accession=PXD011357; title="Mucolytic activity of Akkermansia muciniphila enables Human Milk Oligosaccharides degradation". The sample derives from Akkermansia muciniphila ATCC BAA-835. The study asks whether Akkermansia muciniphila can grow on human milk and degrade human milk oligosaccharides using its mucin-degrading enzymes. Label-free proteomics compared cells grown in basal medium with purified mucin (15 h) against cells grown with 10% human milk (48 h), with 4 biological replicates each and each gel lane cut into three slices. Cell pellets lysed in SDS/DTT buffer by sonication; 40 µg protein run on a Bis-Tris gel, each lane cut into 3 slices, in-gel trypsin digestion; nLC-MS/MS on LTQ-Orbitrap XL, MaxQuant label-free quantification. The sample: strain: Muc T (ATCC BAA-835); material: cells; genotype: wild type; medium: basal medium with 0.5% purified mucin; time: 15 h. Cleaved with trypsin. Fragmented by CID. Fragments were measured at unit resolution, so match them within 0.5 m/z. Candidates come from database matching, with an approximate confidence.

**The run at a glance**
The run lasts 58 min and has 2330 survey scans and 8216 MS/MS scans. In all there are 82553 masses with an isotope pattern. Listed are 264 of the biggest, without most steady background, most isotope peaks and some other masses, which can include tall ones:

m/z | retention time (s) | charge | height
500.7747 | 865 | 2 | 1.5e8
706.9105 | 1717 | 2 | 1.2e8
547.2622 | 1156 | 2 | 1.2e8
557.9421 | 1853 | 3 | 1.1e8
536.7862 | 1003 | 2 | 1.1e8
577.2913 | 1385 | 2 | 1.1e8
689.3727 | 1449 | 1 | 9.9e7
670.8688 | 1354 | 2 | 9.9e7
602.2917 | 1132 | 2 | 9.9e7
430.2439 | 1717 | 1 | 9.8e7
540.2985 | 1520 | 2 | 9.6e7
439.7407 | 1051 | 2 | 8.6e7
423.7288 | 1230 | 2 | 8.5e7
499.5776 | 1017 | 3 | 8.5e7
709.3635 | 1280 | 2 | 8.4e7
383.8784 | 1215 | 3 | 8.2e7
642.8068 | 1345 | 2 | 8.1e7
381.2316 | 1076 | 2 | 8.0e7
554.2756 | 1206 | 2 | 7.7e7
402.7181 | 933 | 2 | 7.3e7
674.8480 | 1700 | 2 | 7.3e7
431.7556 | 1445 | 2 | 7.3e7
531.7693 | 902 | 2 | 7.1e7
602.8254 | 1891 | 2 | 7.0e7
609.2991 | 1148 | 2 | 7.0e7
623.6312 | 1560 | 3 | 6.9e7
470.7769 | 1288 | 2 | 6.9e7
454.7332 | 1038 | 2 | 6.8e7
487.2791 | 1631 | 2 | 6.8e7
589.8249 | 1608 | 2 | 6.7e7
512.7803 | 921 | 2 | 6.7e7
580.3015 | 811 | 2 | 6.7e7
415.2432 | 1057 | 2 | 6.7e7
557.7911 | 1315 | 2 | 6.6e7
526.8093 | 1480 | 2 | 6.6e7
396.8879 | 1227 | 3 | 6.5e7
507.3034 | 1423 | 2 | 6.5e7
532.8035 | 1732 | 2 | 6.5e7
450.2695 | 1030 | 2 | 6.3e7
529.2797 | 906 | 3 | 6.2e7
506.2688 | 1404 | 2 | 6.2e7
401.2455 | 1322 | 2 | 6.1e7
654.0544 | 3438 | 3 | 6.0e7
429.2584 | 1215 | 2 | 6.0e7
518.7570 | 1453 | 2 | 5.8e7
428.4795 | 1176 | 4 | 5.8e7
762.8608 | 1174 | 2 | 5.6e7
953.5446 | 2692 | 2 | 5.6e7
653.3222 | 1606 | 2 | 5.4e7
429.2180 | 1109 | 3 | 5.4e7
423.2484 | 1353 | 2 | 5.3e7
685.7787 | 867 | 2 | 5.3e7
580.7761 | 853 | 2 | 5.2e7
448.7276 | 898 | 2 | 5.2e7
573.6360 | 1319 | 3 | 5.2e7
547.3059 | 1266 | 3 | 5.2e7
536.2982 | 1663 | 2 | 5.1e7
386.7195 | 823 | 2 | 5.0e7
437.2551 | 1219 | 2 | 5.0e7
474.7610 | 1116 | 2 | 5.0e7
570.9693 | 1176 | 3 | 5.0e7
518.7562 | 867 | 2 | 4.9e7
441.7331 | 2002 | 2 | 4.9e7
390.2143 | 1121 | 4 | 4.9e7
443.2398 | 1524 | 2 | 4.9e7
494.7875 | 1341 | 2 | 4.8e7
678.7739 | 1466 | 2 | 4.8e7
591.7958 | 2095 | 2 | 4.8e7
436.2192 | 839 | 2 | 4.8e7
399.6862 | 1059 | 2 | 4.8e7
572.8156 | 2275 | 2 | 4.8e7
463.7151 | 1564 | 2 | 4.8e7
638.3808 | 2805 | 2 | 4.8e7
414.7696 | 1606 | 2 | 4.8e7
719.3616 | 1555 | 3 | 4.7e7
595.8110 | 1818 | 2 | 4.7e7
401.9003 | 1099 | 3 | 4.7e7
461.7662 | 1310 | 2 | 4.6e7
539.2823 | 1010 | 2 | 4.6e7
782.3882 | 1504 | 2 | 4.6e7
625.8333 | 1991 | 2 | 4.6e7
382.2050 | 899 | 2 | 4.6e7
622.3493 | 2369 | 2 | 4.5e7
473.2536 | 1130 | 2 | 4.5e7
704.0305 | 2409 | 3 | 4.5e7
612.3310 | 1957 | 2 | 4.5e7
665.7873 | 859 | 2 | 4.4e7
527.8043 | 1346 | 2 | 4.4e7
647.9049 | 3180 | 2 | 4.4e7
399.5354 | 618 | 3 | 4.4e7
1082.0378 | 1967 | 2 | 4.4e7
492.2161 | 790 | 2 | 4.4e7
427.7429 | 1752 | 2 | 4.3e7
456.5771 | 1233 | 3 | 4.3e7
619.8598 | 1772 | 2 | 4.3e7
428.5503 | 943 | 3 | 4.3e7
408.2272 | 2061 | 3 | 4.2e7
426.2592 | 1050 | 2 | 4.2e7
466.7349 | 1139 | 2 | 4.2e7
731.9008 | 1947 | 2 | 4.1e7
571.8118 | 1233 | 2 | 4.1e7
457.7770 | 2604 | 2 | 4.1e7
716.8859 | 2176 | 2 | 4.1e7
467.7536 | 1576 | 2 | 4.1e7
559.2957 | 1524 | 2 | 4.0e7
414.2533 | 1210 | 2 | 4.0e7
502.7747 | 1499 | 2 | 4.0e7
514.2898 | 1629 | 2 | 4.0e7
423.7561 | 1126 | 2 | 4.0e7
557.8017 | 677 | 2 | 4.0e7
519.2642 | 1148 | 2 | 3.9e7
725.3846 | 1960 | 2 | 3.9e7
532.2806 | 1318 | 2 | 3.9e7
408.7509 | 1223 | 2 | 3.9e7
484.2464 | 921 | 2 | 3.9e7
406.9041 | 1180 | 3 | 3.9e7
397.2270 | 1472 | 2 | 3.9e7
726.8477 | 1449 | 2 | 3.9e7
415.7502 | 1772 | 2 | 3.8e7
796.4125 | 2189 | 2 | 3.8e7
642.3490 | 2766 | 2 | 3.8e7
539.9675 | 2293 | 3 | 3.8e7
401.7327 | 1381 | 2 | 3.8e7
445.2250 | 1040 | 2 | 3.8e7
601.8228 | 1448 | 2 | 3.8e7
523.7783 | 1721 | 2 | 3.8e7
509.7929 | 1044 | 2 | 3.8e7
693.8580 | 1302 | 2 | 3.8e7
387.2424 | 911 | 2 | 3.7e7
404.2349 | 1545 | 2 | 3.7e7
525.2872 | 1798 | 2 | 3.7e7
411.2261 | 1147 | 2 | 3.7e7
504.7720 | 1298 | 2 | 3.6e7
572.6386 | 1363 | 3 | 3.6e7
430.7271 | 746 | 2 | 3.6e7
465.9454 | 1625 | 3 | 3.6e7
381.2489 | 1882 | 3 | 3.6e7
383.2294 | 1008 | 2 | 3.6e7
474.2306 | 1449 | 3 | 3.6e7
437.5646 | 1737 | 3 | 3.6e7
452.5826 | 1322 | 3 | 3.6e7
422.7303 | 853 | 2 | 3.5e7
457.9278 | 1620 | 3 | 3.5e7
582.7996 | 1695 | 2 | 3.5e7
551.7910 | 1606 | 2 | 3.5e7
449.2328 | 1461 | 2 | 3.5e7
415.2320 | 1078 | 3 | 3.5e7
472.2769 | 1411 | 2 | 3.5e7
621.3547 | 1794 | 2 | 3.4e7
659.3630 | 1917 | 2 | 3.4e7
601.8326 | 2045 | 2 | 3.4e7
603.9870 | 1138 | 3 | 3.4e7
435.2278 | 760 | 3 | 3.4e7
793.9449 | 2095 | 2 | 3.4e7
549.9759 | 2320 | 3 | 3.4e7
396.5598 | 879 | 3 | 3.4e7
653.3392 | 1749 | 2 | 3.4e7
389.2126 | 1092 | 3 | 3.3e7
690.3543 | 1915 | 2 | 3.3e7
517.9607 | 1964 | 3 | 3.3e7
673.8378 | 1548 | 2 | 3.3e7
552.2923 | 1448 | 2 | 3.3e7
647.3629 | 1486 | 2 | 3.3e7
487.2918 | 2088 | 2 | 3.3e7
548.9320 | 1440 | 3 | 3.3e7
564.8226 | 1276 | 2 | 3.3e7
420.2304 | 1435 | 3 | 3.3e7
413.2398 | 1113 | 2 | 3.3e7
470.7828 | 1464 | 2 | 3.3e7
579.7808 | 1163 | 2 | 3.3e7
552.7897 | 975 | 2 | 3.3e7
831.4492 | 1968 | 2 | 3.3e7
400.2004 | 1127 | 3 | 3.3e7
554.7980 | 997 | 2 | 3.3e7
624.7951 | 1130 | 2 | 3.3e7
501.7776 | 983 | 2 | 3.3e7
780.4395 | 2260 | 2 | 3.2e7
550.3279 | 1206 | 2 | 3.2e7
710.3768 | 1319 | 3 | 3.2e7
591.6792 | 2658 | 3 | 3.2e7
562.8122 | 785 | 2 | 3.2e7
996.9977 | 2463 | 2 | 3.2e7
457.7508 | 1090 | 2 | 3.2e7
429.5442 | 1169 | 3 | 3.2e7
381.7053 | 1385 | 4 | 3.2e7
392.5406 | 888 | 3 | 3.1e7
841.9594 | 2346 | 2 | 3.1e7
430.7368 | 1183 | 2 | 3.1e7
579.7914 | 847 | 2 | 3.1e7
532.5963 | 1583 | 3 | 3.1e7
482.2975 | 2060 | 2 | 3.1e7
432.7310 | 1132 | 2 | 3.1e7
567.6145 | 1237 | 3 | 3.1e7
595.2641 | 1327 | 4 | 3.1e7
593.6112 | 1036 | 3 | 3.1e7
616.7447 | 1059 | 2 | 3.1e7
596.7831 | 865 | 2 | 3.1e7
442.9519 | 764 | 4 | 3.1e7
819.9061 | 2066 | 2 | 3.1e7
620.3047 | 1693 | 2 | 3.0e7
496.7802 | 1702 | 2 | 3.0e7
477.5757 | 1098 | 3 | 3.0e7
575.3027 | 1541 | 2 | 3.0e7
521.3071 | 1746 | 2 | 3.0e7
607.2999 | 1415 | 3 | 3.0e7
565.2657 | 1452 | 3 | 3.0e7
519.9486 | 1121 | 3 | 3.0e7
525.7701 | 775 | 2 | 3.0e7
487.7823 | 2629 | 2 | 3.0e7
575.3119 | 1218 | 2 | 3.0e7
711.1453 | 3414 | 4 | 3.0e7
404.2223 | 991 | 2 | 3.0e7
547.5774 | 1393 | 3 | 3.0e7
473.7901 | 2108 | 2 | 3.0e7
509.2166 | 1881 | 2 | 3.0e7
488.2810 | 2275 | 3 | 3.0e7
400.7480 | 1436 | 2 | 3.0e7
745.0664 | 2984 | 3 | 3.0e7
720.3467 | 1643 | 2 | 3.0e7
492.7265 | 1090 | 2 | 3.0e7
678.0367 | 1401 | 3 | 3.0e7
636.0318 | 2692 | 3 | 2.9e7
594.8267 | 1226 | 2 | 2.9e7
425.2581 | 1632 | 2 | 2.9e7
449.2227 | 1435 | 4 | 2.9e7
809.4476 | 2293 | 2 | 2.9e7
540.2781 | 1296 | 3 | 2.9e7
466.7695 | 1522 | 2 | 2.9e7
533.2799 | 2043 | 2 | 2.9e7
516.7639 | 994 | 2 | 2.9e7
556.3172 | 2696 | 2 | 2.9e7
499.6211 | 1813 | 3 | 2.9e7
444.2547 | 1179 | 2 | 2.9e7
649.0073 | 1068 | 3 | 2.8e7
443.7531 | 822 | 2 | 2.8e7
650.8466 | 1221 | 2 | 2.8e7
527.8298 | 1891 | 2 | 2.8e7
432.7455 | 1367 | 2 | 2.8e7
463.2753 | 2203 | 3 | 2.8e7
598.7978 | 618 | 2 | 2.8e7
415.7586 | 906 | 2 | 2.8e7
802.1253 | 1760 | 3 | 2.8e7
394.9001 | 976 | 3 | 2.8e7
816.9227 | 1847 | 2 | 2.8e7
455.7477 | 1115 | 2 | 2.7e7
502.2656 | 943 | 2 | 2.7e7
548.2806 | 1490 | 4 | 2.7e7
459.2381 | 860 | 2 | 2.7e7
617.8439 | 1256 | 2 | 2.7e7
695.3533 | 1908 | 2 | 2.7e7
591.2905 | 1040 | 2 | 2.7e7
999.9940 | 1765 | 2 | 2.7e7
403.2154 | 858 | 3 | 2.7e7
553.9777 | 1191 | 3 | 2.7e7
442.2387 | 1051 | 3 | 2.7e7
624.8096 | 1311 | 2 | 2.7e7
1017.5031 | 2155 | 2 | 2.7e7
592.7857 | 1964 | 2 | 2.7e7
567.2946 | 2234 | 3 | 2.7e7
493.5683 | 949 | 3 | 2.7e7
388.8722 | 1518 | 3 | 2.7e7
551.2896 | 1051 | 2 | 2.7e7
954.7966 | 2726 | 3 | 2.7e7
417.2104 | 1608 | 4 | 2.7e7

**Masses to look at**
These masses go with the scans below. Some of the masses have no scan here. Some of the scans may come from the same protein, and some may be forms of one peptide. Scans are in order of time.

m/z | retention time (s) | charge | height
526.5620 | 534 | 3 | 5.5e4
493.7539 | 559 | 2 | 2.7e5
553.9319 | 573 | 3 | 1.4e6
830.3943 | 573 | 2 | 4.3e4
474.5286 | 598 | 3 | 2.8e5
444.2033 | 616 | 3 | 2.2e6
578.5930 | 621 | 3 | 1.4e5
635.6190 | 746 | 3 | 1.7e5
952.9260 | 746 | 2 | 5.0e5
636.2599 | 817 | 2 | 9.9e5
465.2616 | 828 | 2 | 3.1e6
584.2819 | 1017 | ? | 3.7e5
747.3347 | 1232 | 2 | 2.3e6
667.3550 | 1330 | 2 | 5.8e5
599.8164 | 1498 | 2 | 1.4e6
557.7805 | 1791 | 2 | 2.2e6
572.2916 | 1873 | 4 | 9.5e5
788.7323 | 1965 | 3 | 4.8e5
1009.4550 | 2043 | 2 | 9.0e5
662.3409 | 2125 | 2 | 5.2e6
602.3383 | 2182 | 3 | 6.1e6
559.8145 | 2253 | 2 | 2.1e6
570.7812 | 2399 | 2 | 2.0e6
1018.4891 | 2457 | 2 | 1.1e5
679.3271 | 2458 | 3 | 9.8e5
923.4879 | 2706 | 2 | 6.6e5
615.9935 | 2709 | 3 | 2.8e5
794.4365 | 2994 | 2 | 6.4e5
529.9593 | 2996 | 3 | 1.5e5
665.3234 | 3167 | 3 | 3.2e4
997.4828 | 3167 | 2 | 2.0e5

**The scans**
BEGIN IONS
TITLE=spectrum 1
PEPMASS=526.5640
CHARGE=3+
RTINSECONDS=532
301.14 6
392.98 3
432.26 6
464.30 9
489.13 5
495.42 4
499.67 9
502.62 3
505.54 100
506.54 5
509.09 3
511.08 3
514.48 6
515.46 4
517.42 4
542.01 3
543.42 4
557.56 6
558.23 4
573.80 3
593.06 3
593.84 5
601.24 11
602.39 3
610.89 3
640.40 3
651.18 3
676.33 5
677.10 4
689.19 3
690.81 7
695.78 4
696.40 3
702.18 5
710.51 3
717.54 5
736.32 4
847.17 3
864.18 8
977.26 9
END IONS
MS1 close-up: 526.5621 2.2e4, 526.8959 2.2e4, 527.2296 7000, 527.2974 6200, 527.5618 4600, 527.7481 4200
Peak annotations: 464.30 is y4, 601.24 is y5 +H, 573.80 is y10++, 432.26 is b3 +RC[Carbamidomethyl]D, 736.32 is b6 +C[Carbamidomethyl]GS, 864.18 is b7 +Q, 977.26 is b8 +L, 602.39 is y5 13C
Rank 1: RC[Carbamidomethyl]DC[Carbamidomethyl]GSQLHAAM[Oxidation]R
Chance of being right: 0.99
Could also be: n/a
Protein: Riboflavin biosynthesis protein RibBA (ribBA, B2UNE8)

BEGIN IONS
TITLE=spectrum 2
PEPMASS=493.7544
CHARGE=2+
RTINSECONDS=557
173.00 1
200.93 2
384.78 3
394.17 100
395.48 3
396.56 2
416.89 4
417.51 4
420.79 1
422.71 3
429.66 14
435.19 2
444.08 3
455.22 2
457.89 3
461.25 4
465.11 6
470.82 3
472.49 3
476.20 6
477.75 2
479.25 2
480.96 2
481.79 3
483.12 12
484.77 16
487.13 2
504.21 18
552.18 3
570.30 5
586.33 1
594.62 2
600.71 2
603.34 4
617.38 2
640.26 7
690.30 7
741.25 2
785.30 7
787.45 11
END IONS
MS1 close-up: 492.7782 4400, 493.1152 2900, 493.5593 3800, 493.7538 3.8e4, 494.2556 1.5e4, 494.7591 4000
Peak annotations: 504.21 is y5, 603.34 is y6 +V, 690.30 is y7 +S, 787.45 is y8 +P, 394.17 is y8++, 429.66 is y9++ +A, 483.12 is b6, 570.30 is b7 +S, 741.25 is b9 +GN, 487.13 is y5-NH3, 586.33 is y6-NH3, 552.18 is b7-H2O, 455.22 is a6, 484.77 is precursor-H2O++
Rank 1: AGAPSVSGNAR
Chance of being right: 0.99
Could also be: n/a
Protein: Enterotoxin (Amuc_0216, B2UMB0)

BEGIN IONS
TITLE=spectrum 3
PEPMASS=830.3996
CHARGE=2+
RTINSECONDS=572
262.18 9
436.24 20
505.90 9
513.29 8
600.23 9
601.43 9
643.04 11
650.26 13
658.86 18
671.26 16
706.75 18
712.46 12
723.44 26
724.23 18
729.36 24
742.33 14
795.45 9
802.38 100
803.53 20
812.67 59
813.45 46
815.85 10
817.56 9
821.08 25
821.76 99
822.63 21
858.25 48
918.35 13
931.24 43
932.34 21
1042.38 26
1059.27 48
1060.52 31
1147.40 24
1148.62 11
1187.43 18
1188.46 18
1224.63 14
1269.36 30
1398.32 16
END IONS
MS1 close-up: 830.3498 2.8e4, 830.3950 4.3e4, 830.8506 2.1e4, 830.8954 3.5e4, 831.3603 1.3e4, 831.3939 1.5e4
Peak annotations: 262.18 is y2 +SR, 505.90 is y4 +DE, 802.38 is y7 +PQA, 931.24 is y8 +E, 1059.27 is y9 +Q, 1187.43 is y10 +K, 658.86 is y11++ +E, 723.44 is y12++ +E, 729.36 is b6, 858.25 is b7 +E, 1269.36 is b11, 1398.32 is b12 +E, 1042.38 is y9-NH3, 821.08 is precursor-H2O++, 803.53 is y7 13C, 932.34 is y8 13C
Rank 1: TLEEKQEPQADESR
Chance of being right: 0.99
Could also be: n/a
Protein: Enterotoxin (Amuc_0216, B2UMB0)

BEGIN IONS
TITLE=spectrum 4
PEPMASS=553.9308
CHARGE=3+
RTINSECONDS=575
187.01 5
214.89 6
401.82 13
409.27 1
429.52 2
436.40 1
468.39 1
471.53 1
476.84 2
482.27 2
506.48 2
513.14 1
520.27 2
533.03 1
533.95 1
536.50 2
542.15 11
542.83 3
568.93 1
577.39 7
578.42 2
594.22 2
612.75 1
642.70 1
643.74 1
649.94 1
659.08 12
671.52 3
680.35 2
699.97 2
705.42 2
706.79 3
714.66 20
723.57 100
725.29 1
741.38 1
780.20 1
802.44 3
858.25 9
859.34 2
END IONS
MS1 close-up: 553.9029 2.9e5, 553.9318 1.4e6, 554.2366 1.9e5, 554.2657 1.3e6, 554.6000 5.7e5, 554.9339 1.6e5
Same neutral mass as scan 3, at another charge and at about the same time. Shared peaks include scan 3's b7, y7, y11++ and y12++.
Peak annotations: 506.48 is y4, 577.39 is y5 +A, 705.42 is y6 +Q, 802.44 is y7 +P, 401.82 is y7++, 594.22 is y10++ +KQE, 659.08 is y11++ +E, 723.57 is y12++ +E, 858.25 is b7, 542.15 is b9++ +PQ, 714.66 is y12-H2O++, 578.42 is y5 13C, 859.34 is b7 13C
Rank 1: TLEEKQEPQADESR
Chance of being right: 0.99
Could also be: n/a
Protein: Enterotoxin (Amuc_0216, B2UMB0)

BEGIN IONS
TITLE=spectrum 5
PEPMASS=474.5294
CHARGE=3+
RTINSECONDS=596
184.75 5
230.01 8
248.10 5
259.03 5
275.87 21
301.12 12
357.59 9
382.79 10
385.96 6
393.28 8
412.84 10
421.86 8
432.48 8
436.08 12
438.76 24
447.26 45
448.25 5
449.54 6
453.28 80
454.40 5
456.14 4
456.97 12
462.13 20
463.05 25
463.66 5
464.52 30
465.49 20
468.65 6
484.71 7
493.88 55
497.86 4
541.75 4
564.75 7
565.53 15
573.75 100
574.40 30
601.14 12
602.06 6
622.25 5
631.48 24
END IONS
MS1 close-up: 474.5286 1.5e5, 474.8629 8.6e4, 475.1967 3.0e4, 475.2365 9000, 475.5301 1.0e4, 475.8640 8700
Relative to scan 1, this peptide measures about 156.10 Da lighter. The peaks in common include scan 1's y5 and y10++. Shifted by that mass: scan 1's b3 to 275.87 (b2 here).
Peak annotations: 393.28 is y3 +AM[Oxidation]R, 601.14 is y5 +HA, 301.12 is y5++, 357.59 is y6++ +L, 421.86 is y7++ +Q, 493.88 is y9++ +GS, 573.75 is y10++ +C[Carbamidomethyl], 631.48 is y11++ +D, 275.87 is b2 +C[Carbamidomethyl]D, 436.08 is b3 +C[Carbamidomethyl], 248.10 is a2, 602.06 is y5 13C
Rank 1: C[Carbamidomethyl]DC[Carbamidomethyl]GSQLHAAM[Oxidation]R
Chance of being right: 0.99
Could also be: n/a
Protein: Riboflavin biosynthesis protein RibBA (ribBA, B2UNE8)

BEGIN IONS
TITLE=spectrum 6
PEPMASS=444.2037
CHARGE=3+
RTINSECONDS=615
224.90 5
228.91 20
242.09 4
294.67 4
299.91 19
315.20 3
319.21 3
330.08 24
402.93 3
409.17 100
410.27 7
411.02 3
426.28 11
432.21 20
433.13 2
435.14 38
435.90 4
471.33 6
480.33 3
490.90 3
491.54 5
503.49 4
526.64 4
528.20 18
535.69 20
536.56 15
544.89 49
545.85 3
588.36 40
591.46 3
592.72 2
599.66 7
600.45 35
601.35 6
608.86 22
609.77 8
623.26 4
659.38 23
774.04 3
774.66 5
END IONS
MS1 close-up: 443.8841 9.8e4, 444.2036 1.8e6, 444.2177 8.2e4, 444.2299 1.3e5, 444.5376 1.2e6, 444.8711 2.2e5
Peak annotations: no ion series assigned
Rank 1: unknown

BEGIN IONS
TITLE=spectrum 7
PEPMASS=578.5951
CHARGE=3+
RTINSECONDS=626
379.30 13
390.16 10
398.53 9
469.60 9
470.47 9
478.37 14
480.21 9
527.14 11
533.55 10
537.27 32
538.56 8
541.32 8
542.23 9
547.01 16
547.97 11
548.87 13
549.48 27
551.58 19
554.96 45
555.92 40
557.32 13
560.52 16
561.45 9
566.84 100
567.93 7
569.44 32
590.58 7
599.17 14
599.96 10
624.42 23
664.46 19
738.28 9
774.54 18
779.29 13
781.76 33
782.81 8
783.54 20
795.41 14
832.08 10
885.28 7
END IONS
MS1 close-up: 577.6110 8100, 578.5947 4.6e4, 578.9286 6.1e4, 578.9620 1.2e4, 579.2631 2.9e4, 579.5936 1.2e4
Peak annotations: 379.30 is y3 +GM[Oxidation]R, 480.21 is y4 +T, 537.27 is y5 +G, 624.42 is y6 +S, 738.28 is y7 +N, 795.41 is y8 +G, 398.53 is y8++, 478.37 is y9++ +C[Carbamidomethyl], 783.54 is y14++, 832.08 is y15++ +P, 554.96 is y15+++, 664.46 is b6, 470.47 is b8++ +DC[Carbamidomethyl], 547.01 is b10-H2O++, 590.58 is b11-H2O++
Rank 1: APERPIDC[Carbamidomethyl]GNSGTGM[Oxidation]R
Chance of being right: 0.99
Could also be: n/a
Protein: 3-phosphoshikimate 1-carboxyvinyltransferase (aroA, B2UN97)

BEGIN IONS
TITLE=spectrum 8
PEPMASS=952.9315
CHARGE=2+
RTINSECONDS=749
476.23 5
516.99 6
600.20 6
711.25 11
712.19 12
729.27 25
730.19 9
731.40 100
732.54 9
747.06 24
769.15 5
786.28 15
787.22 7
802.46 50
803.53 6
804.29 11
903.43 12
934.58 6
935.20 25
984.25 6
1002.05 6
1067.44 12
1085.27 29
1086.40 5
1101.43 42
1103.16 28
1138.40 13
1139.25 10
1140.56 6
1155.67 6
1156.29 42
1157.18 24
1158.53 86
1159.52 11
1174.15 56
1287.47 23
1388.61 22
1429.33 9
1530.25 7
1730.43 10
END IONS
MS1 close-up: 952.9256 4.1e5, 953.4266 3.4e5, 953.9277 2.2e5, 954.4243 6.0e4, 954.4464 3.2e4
Peak annotations: 476.23 is y4, 731.40 is y7 +PSA, 802.46 is y8 +A, 903.43 is y9 +T, 1101.43 is y11 +PT, 1158.53 is y12 +G, 1287.47 is y13 +E, 1388.61 is y14 +T, 516.99 is b5, 747.06 is b7 +TE, 804.29 is b8 +G, 1002.05 is b10 +PT, 1103.16 is b11 +T, 1174.15 is b12 +A, 1429.33 is b15 +PSA, 1730.43 is b18 +TAE, 1140.56 is y12-H2O, 600.20 is b6-H2O, 729.27 is b7-H2O, 786.28 is b8-H2O, 984.25 is b10-H2O, 1085.27 is b11-H2O, 1156.29 is b12-H2O, 732.54 is y7 13C, 803.53 is y8 13C, 1157.18 is b12-H2O 13C, 1159.52 is y12 13C
Rank 1: SGNEETEGPTTAPSATAER
Chance of being right: 0.99
Could also be: n/a
Protein: DNA topoisomerase (ATP-hydrolyzing) (Amuc_0128, B2ULS8)

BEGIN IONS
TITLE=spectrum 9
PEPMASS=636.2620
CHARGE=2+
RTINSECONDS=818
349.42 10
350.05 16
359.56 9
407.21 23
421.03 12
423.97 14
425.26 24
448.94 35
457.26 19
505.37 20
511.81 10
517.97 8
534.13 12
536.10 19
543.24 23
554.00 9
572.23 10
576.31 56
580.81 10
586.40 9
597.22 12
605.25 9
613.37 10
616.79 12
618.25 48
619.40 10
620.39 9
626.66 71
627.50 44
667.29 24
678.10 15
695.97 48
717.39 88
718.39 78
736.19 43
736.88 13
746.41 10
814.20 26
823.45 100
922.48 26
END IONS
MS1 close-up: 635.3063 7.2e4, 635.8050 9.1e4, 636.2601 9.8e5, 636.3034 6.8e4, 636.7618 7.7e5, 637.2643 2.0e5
Peak annotations: 576.31 is y5, 736.19 is y6 +C[Carbamidomethyl], 823.45 is y7 +S, 922.48 is y8 +V, 543.24 is y9++ +Y, 350.05 is b3 +ADY, 448.94 is b4 +V, 536.10 is b5 +S, 695.97 is b6 +C[Carbamidomethyl], 678.10 is b6-H2O, 421.03 is a4
Rank 1: ADYVSC[Carbamidomethyl]PSC[Carbamidomethyl]GR
Chance of being right: 0.99
Could also be: n/a
Protein: 4-hydroxy-3-methylbut-2-en-1-yl diphosphate synthase (flavodoxin) (ispG, B2UKT9)

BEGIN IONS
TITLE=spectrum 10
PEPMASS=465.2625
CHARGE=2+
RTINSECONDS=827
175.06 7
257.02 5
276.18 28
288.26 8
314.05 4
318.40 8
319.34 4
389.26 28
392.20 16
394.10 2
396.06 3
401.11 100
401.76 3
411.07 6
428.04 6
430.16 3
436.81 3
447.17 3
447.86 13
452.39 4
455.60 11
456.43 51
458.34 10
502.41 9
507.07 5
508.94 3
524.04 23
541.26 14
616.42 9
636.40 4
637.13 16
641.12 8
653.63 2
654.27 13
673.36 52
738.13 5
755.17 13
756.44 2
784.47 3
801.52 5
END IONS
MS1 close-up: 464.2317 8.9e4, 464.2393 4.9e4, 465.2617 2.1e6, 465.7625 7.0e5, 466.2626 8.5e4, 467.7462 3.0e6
Peak annotations: 175.06 is y1 +R, 276.18 is y2 +T, 389.26 is y3 +I, 502.41 is y4 +I, 616.42 is y5 +N, 673.36 is y6 +G, 801.52 is y7 +Q, 401.11 is y7++, 436.81 is y8++ +A, 257.02 is b3 +GAQ, 314.05 is b4 +G, 541.26 is b6 +NI, 654.27 is b7 +I, 755.17 is b8 +T, 784.47 is y7-NH3, 392.20 is y7-H2O++, 411.07 is b5-NH3, 636.40 is b7-H2O, 456.43 is precursor-H2O++
Rank 1: GAQGNIITR
Chance of being right: 0.99
Could also be: n/a
Protein: DNA topoisomerase (ATP-hydrolyzing) (Amuc_0128, B2ULS8)

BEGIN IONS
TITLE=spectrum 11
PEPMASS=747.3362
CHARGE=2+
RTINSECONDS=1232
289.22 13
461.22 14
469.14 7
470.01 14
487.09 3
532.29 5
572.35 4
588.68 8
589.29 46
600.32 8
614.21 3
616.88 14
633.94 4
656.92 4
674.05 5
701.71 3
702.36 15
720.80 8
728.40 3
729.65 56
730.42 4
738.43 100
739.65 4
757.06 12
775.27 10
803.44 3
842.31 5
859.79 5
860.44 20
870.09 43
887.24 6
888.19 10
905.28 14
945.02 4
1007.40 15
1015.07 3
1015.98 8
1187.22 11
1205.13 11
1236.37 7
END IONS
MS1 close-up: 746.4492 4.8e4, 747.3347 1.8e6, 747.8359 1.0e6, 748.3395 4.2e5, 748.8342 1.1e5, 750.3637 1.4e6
Peak annotations: 289.22 is y2 +NR, 461.22 is y4 +GD, 532.29 is y5 +A, 589.29 is y6 +G, 702.36 is y7 +I, 803.44 is y8 +T, 860.44 is y9 +G, 1007.40 is y10 +F, 487.09 is b4, 905.28 is b8, 572.35 is y6-NH3, 469.14 is b4-H2O, 775.27 is b7-NH3, 738.43 is precursor-H2O++
Rank 1: QENDFGTIGAGDNR
Chance of being right: 0.99
Could also be: n/a
Protein: Enterotoxin (Amuc_0216, B2UMB0)

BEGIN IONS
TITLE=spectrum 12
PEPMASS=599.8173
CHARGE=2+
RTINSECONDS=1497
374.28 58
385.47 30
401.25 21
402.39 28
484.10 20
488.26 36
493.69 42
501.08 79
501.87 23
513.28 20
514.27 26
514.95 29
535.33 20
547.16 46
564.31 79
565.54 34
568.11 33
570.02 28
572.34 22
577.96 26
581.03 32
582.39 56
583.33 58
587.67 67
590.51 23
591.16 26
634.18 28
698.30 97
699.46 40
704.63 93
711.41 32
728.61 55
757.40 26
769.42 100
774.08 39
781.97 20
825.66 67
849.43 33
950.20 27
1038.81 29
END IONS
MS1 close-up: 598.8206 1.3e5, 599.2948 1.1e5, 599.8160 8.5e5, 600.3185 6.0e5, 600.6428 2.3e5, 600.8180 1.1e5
Peak annotations: 401.25 is y3 +PER, 488.26 is y4 +S, 698.30 is y6 +PL, 769.42 is y7 +A, 385.47 is y7++, 514.95 is y9++ +VC[Carbamidomethyl], 711.41 is b7, 699.46 is y6 13C
Rank 1: GLVC[Carbamidomethyl]APLSPER
Chance of being right: 0.99
Could also be: n/a
Protein: Riboflavin biosynthesis protein RibBA (ribBA, B2UNE8)

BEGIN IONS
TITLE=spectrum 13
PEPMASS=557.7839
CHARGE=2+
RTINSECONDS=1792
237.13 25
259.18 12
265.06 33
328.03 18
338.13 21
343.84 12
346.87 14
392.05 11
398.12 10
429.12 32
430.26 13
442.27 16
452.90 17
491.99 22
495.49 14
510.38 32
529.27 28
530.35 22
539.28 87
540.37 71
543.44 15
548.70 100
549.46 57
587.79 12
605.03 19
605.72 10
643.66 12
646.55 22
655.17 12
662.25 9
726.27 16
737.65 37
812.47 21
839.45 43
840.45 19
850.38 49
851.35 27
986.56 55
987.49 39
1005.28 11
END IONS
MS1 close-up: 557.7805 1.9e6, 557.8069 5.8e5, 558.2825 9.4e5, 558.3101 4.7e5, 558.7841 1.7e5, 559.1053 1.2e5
Peak annotations: 338.13 is y2 +YR, 510.38 is y4 +GD, 737.65 is y6 +NI, 850.38 is y7 +L, 265.06 is b2 +TY, 662.25 is b6, 237.13 is a2, 548.70 is precursor-H2O++, 851.35 is y7 13C
Rank 1: TYLNIGDYR
Chance of being right: 0.99
Could also be: n/a
Protein: Uncharacterized protein (Amuc_0495, B2UNW3)

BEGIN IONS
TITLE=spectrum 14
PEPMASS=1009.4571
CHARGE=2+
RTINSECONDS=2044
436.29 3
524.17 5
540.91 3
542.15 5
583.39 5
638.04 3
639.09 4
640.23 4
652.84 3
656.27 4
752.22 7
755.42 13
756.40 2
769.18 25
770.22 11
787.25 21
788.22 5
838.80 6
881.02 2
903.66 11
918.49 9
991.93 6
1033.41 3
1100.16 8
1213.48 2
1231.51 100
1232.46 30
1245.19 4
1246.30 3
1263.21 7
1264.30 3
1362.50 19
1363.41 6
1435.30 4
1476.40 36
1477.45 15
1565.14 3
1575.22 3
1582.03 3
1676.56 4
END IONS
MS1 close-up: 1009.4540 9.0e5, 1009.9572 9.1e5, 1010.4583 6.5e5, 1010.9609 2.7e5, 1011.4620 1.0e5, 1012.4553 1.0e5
Peak annotations: 436.29 is y3 +TC[Carbamidomethyl]R, 755.42 is y6 +GDF, 918.49 is y7 +Y, 1033.41 is y8 +D, 1231.51 is y10 +PT, 1362.50 is y11 +M, 1476.40 is y12 +N, 1676.56 is y14 +TV, 838.80 is y14++, 903.66 is y15++ +E, 542.15 is b5, 656.27 is b6 +N, 787.25 is b7 +M, 1213.48 is y10-H2O, 524.17 is b5-H2O, 638.04 is b6-H2O, 639.09 is b6-NH3, 769.18 is b7-H2O, 756.40 is y6 13C, 1232.46 is y10 13C, 1363.41 is y11 13C, 1477.45 is y12 13C
Rank 1: LVETVNMPTDYGDFTC[Carbamidomethyl]R
Chance of being right: 0.99
Could also be: n/a
Protein: Riboflavin biosynthesis protein RibBA (ribBA, B2UNE8)

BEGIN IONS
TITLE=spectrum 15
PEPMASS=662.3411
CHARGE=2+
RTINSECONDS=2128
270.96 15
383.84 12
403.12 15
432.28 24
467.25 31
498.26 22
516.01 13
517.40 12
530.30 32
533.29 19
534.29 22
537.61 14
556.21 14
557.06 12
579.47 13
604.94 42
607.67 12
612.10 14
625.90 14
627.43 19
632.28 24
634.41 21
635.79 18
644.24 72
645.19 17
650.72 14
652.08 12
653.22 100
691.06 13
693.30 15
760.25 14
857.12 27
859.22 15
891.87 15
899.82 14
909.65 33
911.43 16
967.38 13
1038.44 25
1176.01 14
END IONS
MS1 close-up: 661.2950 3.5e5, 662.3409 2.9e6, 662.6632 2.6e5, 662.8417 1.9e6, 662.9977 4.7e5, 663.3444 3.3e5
Peak annotations: 467.25 is y3 +EYR, 693.30 is y5 +LI, 432.28 is b4, 653.22 is precursor-H2O++
Rank 1: AC[Carbamidomethyl]TVAQLIEYR
Chance of being right: 0.80
Could also be: n/a
Protein: Riboflavin biosynthesis protein RibBA (ribBA, B2UNE8), if the peptide is right

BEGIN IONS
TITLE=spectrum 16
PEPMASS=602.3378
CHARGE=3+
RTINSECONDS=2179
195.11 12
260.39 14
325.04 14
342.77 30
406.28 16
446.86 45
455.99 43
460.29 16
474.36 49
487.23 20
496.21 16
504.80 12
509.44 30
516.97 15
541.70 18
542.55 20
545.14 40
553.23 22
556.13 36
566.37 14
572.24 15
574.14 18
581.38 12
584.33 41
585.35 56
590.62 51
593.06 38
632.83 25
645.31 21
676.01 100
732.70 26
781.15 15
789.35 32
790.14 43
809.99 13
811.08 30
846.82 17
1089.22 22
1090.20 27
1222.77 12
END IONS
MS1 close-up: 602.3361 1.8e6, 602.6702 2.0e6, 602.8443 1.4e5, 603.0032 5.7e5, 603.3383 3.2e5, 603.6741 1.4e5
Peak annotations: no ion series assigned
Rank 1: no peptide assigned

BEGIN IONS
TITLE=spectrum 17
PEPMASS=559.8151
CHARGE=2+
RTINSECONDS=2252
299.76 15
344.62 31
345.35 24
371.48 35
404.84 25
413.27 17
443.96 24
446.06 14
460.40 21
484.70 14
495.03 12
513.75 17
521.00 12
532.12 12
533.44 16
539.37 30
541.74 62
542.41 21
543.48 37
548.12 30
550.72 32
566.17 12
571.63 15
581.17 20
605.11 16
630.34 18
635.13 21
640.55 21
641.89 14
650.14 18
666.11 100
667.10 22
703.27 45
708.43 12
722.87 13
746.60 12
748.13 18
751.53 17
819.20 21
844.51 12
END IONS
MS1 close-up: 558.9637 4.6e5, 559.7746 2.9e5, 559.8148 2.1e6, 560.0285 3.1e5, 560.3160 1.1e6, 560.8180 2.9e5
Peak annotations: 819.20 is y7, 548.12 is b5, 635.13 is b6 +S, 748.13 is b7 +L, 550.72 is precursor-H2O++
Rank 1: GEITFSLPVR
Chance of being right: 0.90
Could also be: n/a
Protein: Enterotoxin (Amuc_0216, B2UMB0)

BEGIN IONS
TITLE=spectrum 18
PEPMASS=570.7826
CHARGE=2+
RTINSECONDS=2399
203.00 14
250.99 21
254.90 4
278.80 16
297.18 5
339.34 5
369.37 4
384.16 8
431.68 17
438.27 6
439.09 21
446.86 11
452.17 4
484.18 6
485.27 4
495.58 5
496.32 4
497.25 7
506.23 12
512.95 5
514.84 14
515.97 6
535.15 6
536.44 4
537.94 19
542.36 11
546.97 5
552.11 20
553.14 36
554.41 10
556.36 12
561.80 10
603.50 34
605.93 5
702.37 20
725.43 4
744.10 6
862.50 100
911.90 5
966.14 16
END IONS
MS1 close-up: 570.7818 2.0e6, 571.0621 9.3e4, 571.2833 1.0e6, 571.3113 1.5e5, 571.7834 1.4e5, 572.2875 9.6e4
Peak annotations: 603.50 is y5, 702.37 is y6 +V, 862.50 is y7 +C[Carbamidomethyl], 431.68 is y7++, 497.25 is y8++ +M, 278.80 is b2 +FM, 439.09 is b3 +C[Carbamidomethyl], 537.94 is b4 +V, 966.14 is b8, 384.16 is y3-NH3, 250.99 is a2, 561.80 is precursor-H2O++
Rank 1: FMC[Carbamidomethyl]VSDILR
Chance of being right: 0.99
Could also be: n/a
Protein: DNA topoisomerase (ATP-hydrolyzing) (Amuc_0128, B2ULS8)

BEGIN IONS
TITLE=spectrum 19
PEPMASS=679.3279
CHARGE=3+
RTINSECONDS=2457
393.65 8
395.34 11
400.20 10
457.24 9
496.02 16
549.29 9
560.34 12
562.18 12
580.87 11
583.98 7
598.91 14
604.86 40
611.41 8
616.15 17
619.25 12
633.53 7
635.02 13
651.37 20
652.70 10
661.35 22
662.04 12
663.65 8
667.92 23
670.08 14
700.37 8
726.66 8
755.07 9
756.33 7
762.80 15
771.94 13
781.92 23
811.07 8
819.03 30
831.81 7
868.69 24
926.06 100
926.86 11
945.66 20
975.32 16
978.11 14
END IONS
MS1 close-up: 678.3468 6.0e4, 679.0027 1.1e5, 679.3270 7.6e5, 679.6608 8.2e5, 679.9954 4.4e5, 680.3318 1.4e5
Peak annotations: 762.80 is y13++, 819.03 is y14++ +L, 868.69 is y15++ +V, 926.06 is y16++ +D, 400.20 is b4, 661.35 is b12++, 945.66 is b17++
Rank 1: NADVLDDVHWVGGNPWNK
Chance of being right: 0.90
Could also be: n/a
Protein: Enterotoxin (Amuc_0216, B2UMB0)

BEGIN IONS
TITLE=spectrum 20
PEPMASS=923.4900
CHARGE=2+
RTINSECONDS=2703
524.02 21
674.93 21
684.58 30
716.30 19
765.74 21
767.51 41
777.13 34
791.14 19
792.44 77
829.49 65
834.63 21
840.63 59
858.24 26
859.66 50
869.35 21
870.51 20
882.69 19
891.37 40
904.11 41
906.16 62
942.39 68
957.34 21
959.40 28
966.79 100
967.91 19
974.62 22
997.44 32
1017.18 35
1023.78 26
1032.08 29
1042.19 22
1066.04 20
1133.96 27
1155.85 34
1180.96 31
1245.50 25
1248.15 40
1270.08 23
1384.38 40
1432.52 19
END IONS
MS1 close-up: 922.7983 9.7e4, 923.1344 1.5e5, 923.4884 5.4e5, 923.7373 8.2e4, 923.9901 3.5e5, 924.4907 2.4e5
Peak annotations: 716.30 is y7, 829.49 is y8 +I, 942.39 is y9 +I, 1384.38 is y13, 791.14 is b7, 904.11 is b8 +L, 1017.18 is b9 +I, 1245.50 is b11 +ID
Rank 1: C[Carbamidomethyl]STLDDVLIIDNAGVLK
Chance of being right: 0.90
Could also be: n/a
Protein: DNA topoisomerase (ATP-hydrolyzing) (Amuc_0128, B2ULS8)

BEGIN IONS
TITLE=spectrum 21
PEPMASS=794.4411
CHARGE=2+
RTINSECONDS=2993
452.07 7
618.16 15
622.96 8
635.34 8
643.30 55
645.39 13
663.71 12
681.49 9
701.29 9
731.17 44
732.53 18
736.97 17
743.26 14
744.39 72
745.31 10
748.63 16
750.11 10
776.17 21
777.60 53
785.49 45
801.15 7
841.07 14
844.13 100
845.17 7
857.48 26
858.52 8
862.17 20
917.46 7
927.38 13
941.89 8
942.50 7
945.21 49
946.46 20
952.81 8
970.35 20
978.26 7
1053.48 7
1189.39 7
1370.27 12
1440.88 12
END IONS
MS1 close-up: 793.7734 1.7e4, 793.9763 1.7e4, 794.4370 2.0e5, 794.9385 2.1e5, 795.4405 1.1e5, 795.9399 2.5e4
Peak annotations: 643.30 is y6, 744.39 is y7 +T, 857.48 is y8 +L, 970.35 is y9 +L, 736.97 is y13++, 618.16 is b5, 731.17 is b6 +L, 844.13 is b7 +L, 945.21 is b8 +T, 927.38 is b8-H2O, 917.46 is a8, 785.49 is precursor-H2O++, 745.31 is y7 13C, 845.17 is b7 13C, 858.52 is y8 13C
Rank 1: DLEFLLLTPAEQAK
Chance of being right: 0.90
Could also be: n/a
Protein: Uncharacterized protein (Amuc_0495, B2UNW3)

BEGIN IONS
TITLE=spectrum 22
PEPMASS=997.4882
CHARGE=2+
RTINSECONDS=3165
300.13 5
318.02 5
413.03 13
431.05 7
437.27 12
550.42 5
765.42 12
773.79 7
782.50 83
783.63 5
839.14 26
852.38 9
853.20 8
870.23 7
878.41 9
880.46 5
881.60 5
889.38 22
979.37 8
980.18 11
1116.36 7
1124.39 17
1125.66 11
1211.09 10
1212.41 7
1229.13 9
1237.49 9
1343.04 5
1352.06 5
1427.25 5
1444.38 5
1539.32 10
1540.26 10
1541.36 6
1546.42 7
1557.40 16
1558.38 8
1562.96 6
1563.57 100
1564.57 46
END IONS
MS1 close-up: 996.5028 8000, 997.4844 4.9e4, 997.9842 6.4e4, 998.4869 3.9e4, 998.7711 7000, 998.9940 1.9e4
Peak annotations: 437.27 is y3 +FDR, 765.42 is y6 +NTI, 878.41 is y7 +L, 1124.39 is y9 +MD, 1237.49 is y10 +L, 1563.57 is y13 +PDN, 782.50 is y13++, 839.14 is y14++ +L, 889.38 is y15++ +T, 318.02 is b3 +SET, 431.05 is b4 +L, 870.23 is b8, 1116.36 is b10 +MD, 1444.38 is b13 +LNT, 1557.40 is b14 +I, 880.46 is y15-H2O++, 300.13 is b3-H2O, 413.03 is b4-H2O, 852.38 is b8-H2O, 1212.41 is b11-NH3, 1558.38 is b14 13C, 1564.57 is y13 13C
Rank 1: SETLPDNLMDLNTIFDR
Chance of being right: 0.90
Could also be: n/a
Protein: Uncharacterized protein (Amuc_0495, B2UNW3)

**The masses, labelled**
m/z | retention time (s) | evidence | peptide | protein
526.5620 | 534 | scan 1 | RC[Carbamidomethyl]DC[Carbamidomethyl]GSQLHAAM[Oxidation]R | ribBA
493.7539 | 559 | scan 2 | AGAPSVSGNAR | Enterotoxin (B2UMB0)
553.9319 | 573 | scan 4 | TLEEKQEPQADESR | Enterotoxin (B2UMB0)
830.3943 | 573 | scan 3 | TLEEKQEPQADESR | Enterotoxin (B2UMB0)
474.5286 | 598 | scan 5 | C[Carbamidomethyl]DC[Carbamidomethyl]GSQLHAAM[Oxidation]R | ribBA
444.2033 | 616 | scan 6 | unknown | -
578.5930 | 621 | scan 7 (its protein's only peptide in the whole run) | APERPIDC[Carbamidomethyl]GNSGTGM[Oxidation]R | aroA (rests on one peptide)
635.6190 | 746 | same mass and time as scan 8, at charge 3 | SGNEETEGPTTAPSATAER | DNA topoisomerase (ATP-hydrolyzing) (B2ULS8)
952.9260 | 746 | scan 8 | SGNEETEGPTTAPSATAER | DNA topoisomerase (ATP-hydrolyzing) (B2ULS8)
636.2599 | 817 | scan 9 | ADYVSC[Carbamidomethyl]PSC[Carbamidomethyl]GR | ispG
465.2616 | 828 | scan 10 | GAQGNIITR | DNA topoisomerase (ATP-hydrolyzing) (B2ULS8)
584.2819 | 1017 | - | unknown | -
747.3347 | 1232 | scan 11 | QENDFGTIGAGDNR | Enterotoxin (B2UMB0)
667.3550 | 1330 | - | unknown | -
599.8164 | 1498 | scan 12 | GLVC[Carbamidomethyl]APLSPER | ribBA
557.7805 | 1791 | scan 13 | TYLNIGDYR | Uncharacterized protein (B2UNW3)
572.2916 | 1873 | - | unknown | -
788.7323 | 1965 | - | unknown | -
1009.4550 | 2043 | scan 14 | LVETVNMPTDYGDFTC[Carbamidomethyl]R | ribBA
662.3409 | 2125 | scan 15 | AC[Carbamidomethyl]TVAQLIEYR (uncertain) | ribBA, if the peptide is right
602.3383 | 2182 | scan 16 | unknown | -
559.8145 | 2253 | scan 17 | GEITFSLPVR | Enterotoxin (B2UMB0)
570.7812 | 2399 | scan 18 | FMC[Carbamidomethyl]VSDILR | DNA topoisomerase (ATP-hydrolyzing) (B2ULS8)
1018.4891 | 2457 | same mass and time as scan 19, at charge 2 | NADVLDDVHWVGGNPWNK | Enterotoxin (B2UMB0)
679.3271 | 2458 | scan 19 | NADVLDDVHWVGGNPWNK | Enterotoxin (B2UMB0)
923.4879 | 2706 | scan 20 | C[Carbamidomethyl]STLDDVLIIDNAGVLK | DNA topoisomerase (ATP-hydrolyzing) (B2ULS8)
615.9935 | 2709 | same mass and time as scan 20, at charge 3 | C[Carbamidomethyl]STLDDVLIIDNAGVLK | DNA topoisomerase (ATP-hydrolyzing) (B2ULS8)
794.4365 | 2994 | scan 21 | DLEFLLLTPAEQAK | Uncharacterized protein (B2UNW3)
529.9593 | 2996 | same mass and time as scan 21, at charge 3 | DLEFLLLTPAEQAK | Uncharacterized protein (B2UNW3)
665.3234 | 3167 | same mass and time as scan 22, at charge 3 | SETLPDNLMDLNTIFDR | Uncharacterized protein (B2UNW3)
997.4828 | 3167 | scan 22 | SETLPDNLMDLNTIFDR | Uncharacterized protein (B2UNW3)

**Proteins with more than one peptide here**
- Scans 1, 5, 12 and 14: 4 peptides of Riboflavin biosynthesis protein RibBA (ribBA, B2UNE8). These scans cover residues 58-68, 212-228 and 271-283 of its 400 residues. Scan 15 may belong here too.
- Scans 2, 3, 4, 11, 17 and 19: 5 peptides of Enterotoxin (Amuc_0216, B2UMB0). These scans cover residues 179-189, 344-367, 626-639 and 734-751 of its 845 residues.
- Scans 8, 10, 18 and 20: 4 peptides of DNA topoisomerase (ATP-hydrolyzing) (Amuc_0128, B2ULS8). These scans cover residues 303-311, 491-507, 619-627 and 642-660 of its 697 residues.
- Scans 13, 21 and 22: 3 peptides of Uncharacterized protein (Amuc_0495, B2UNW3). These scans cover residues 230-255 and 347-360 of its 376 residues.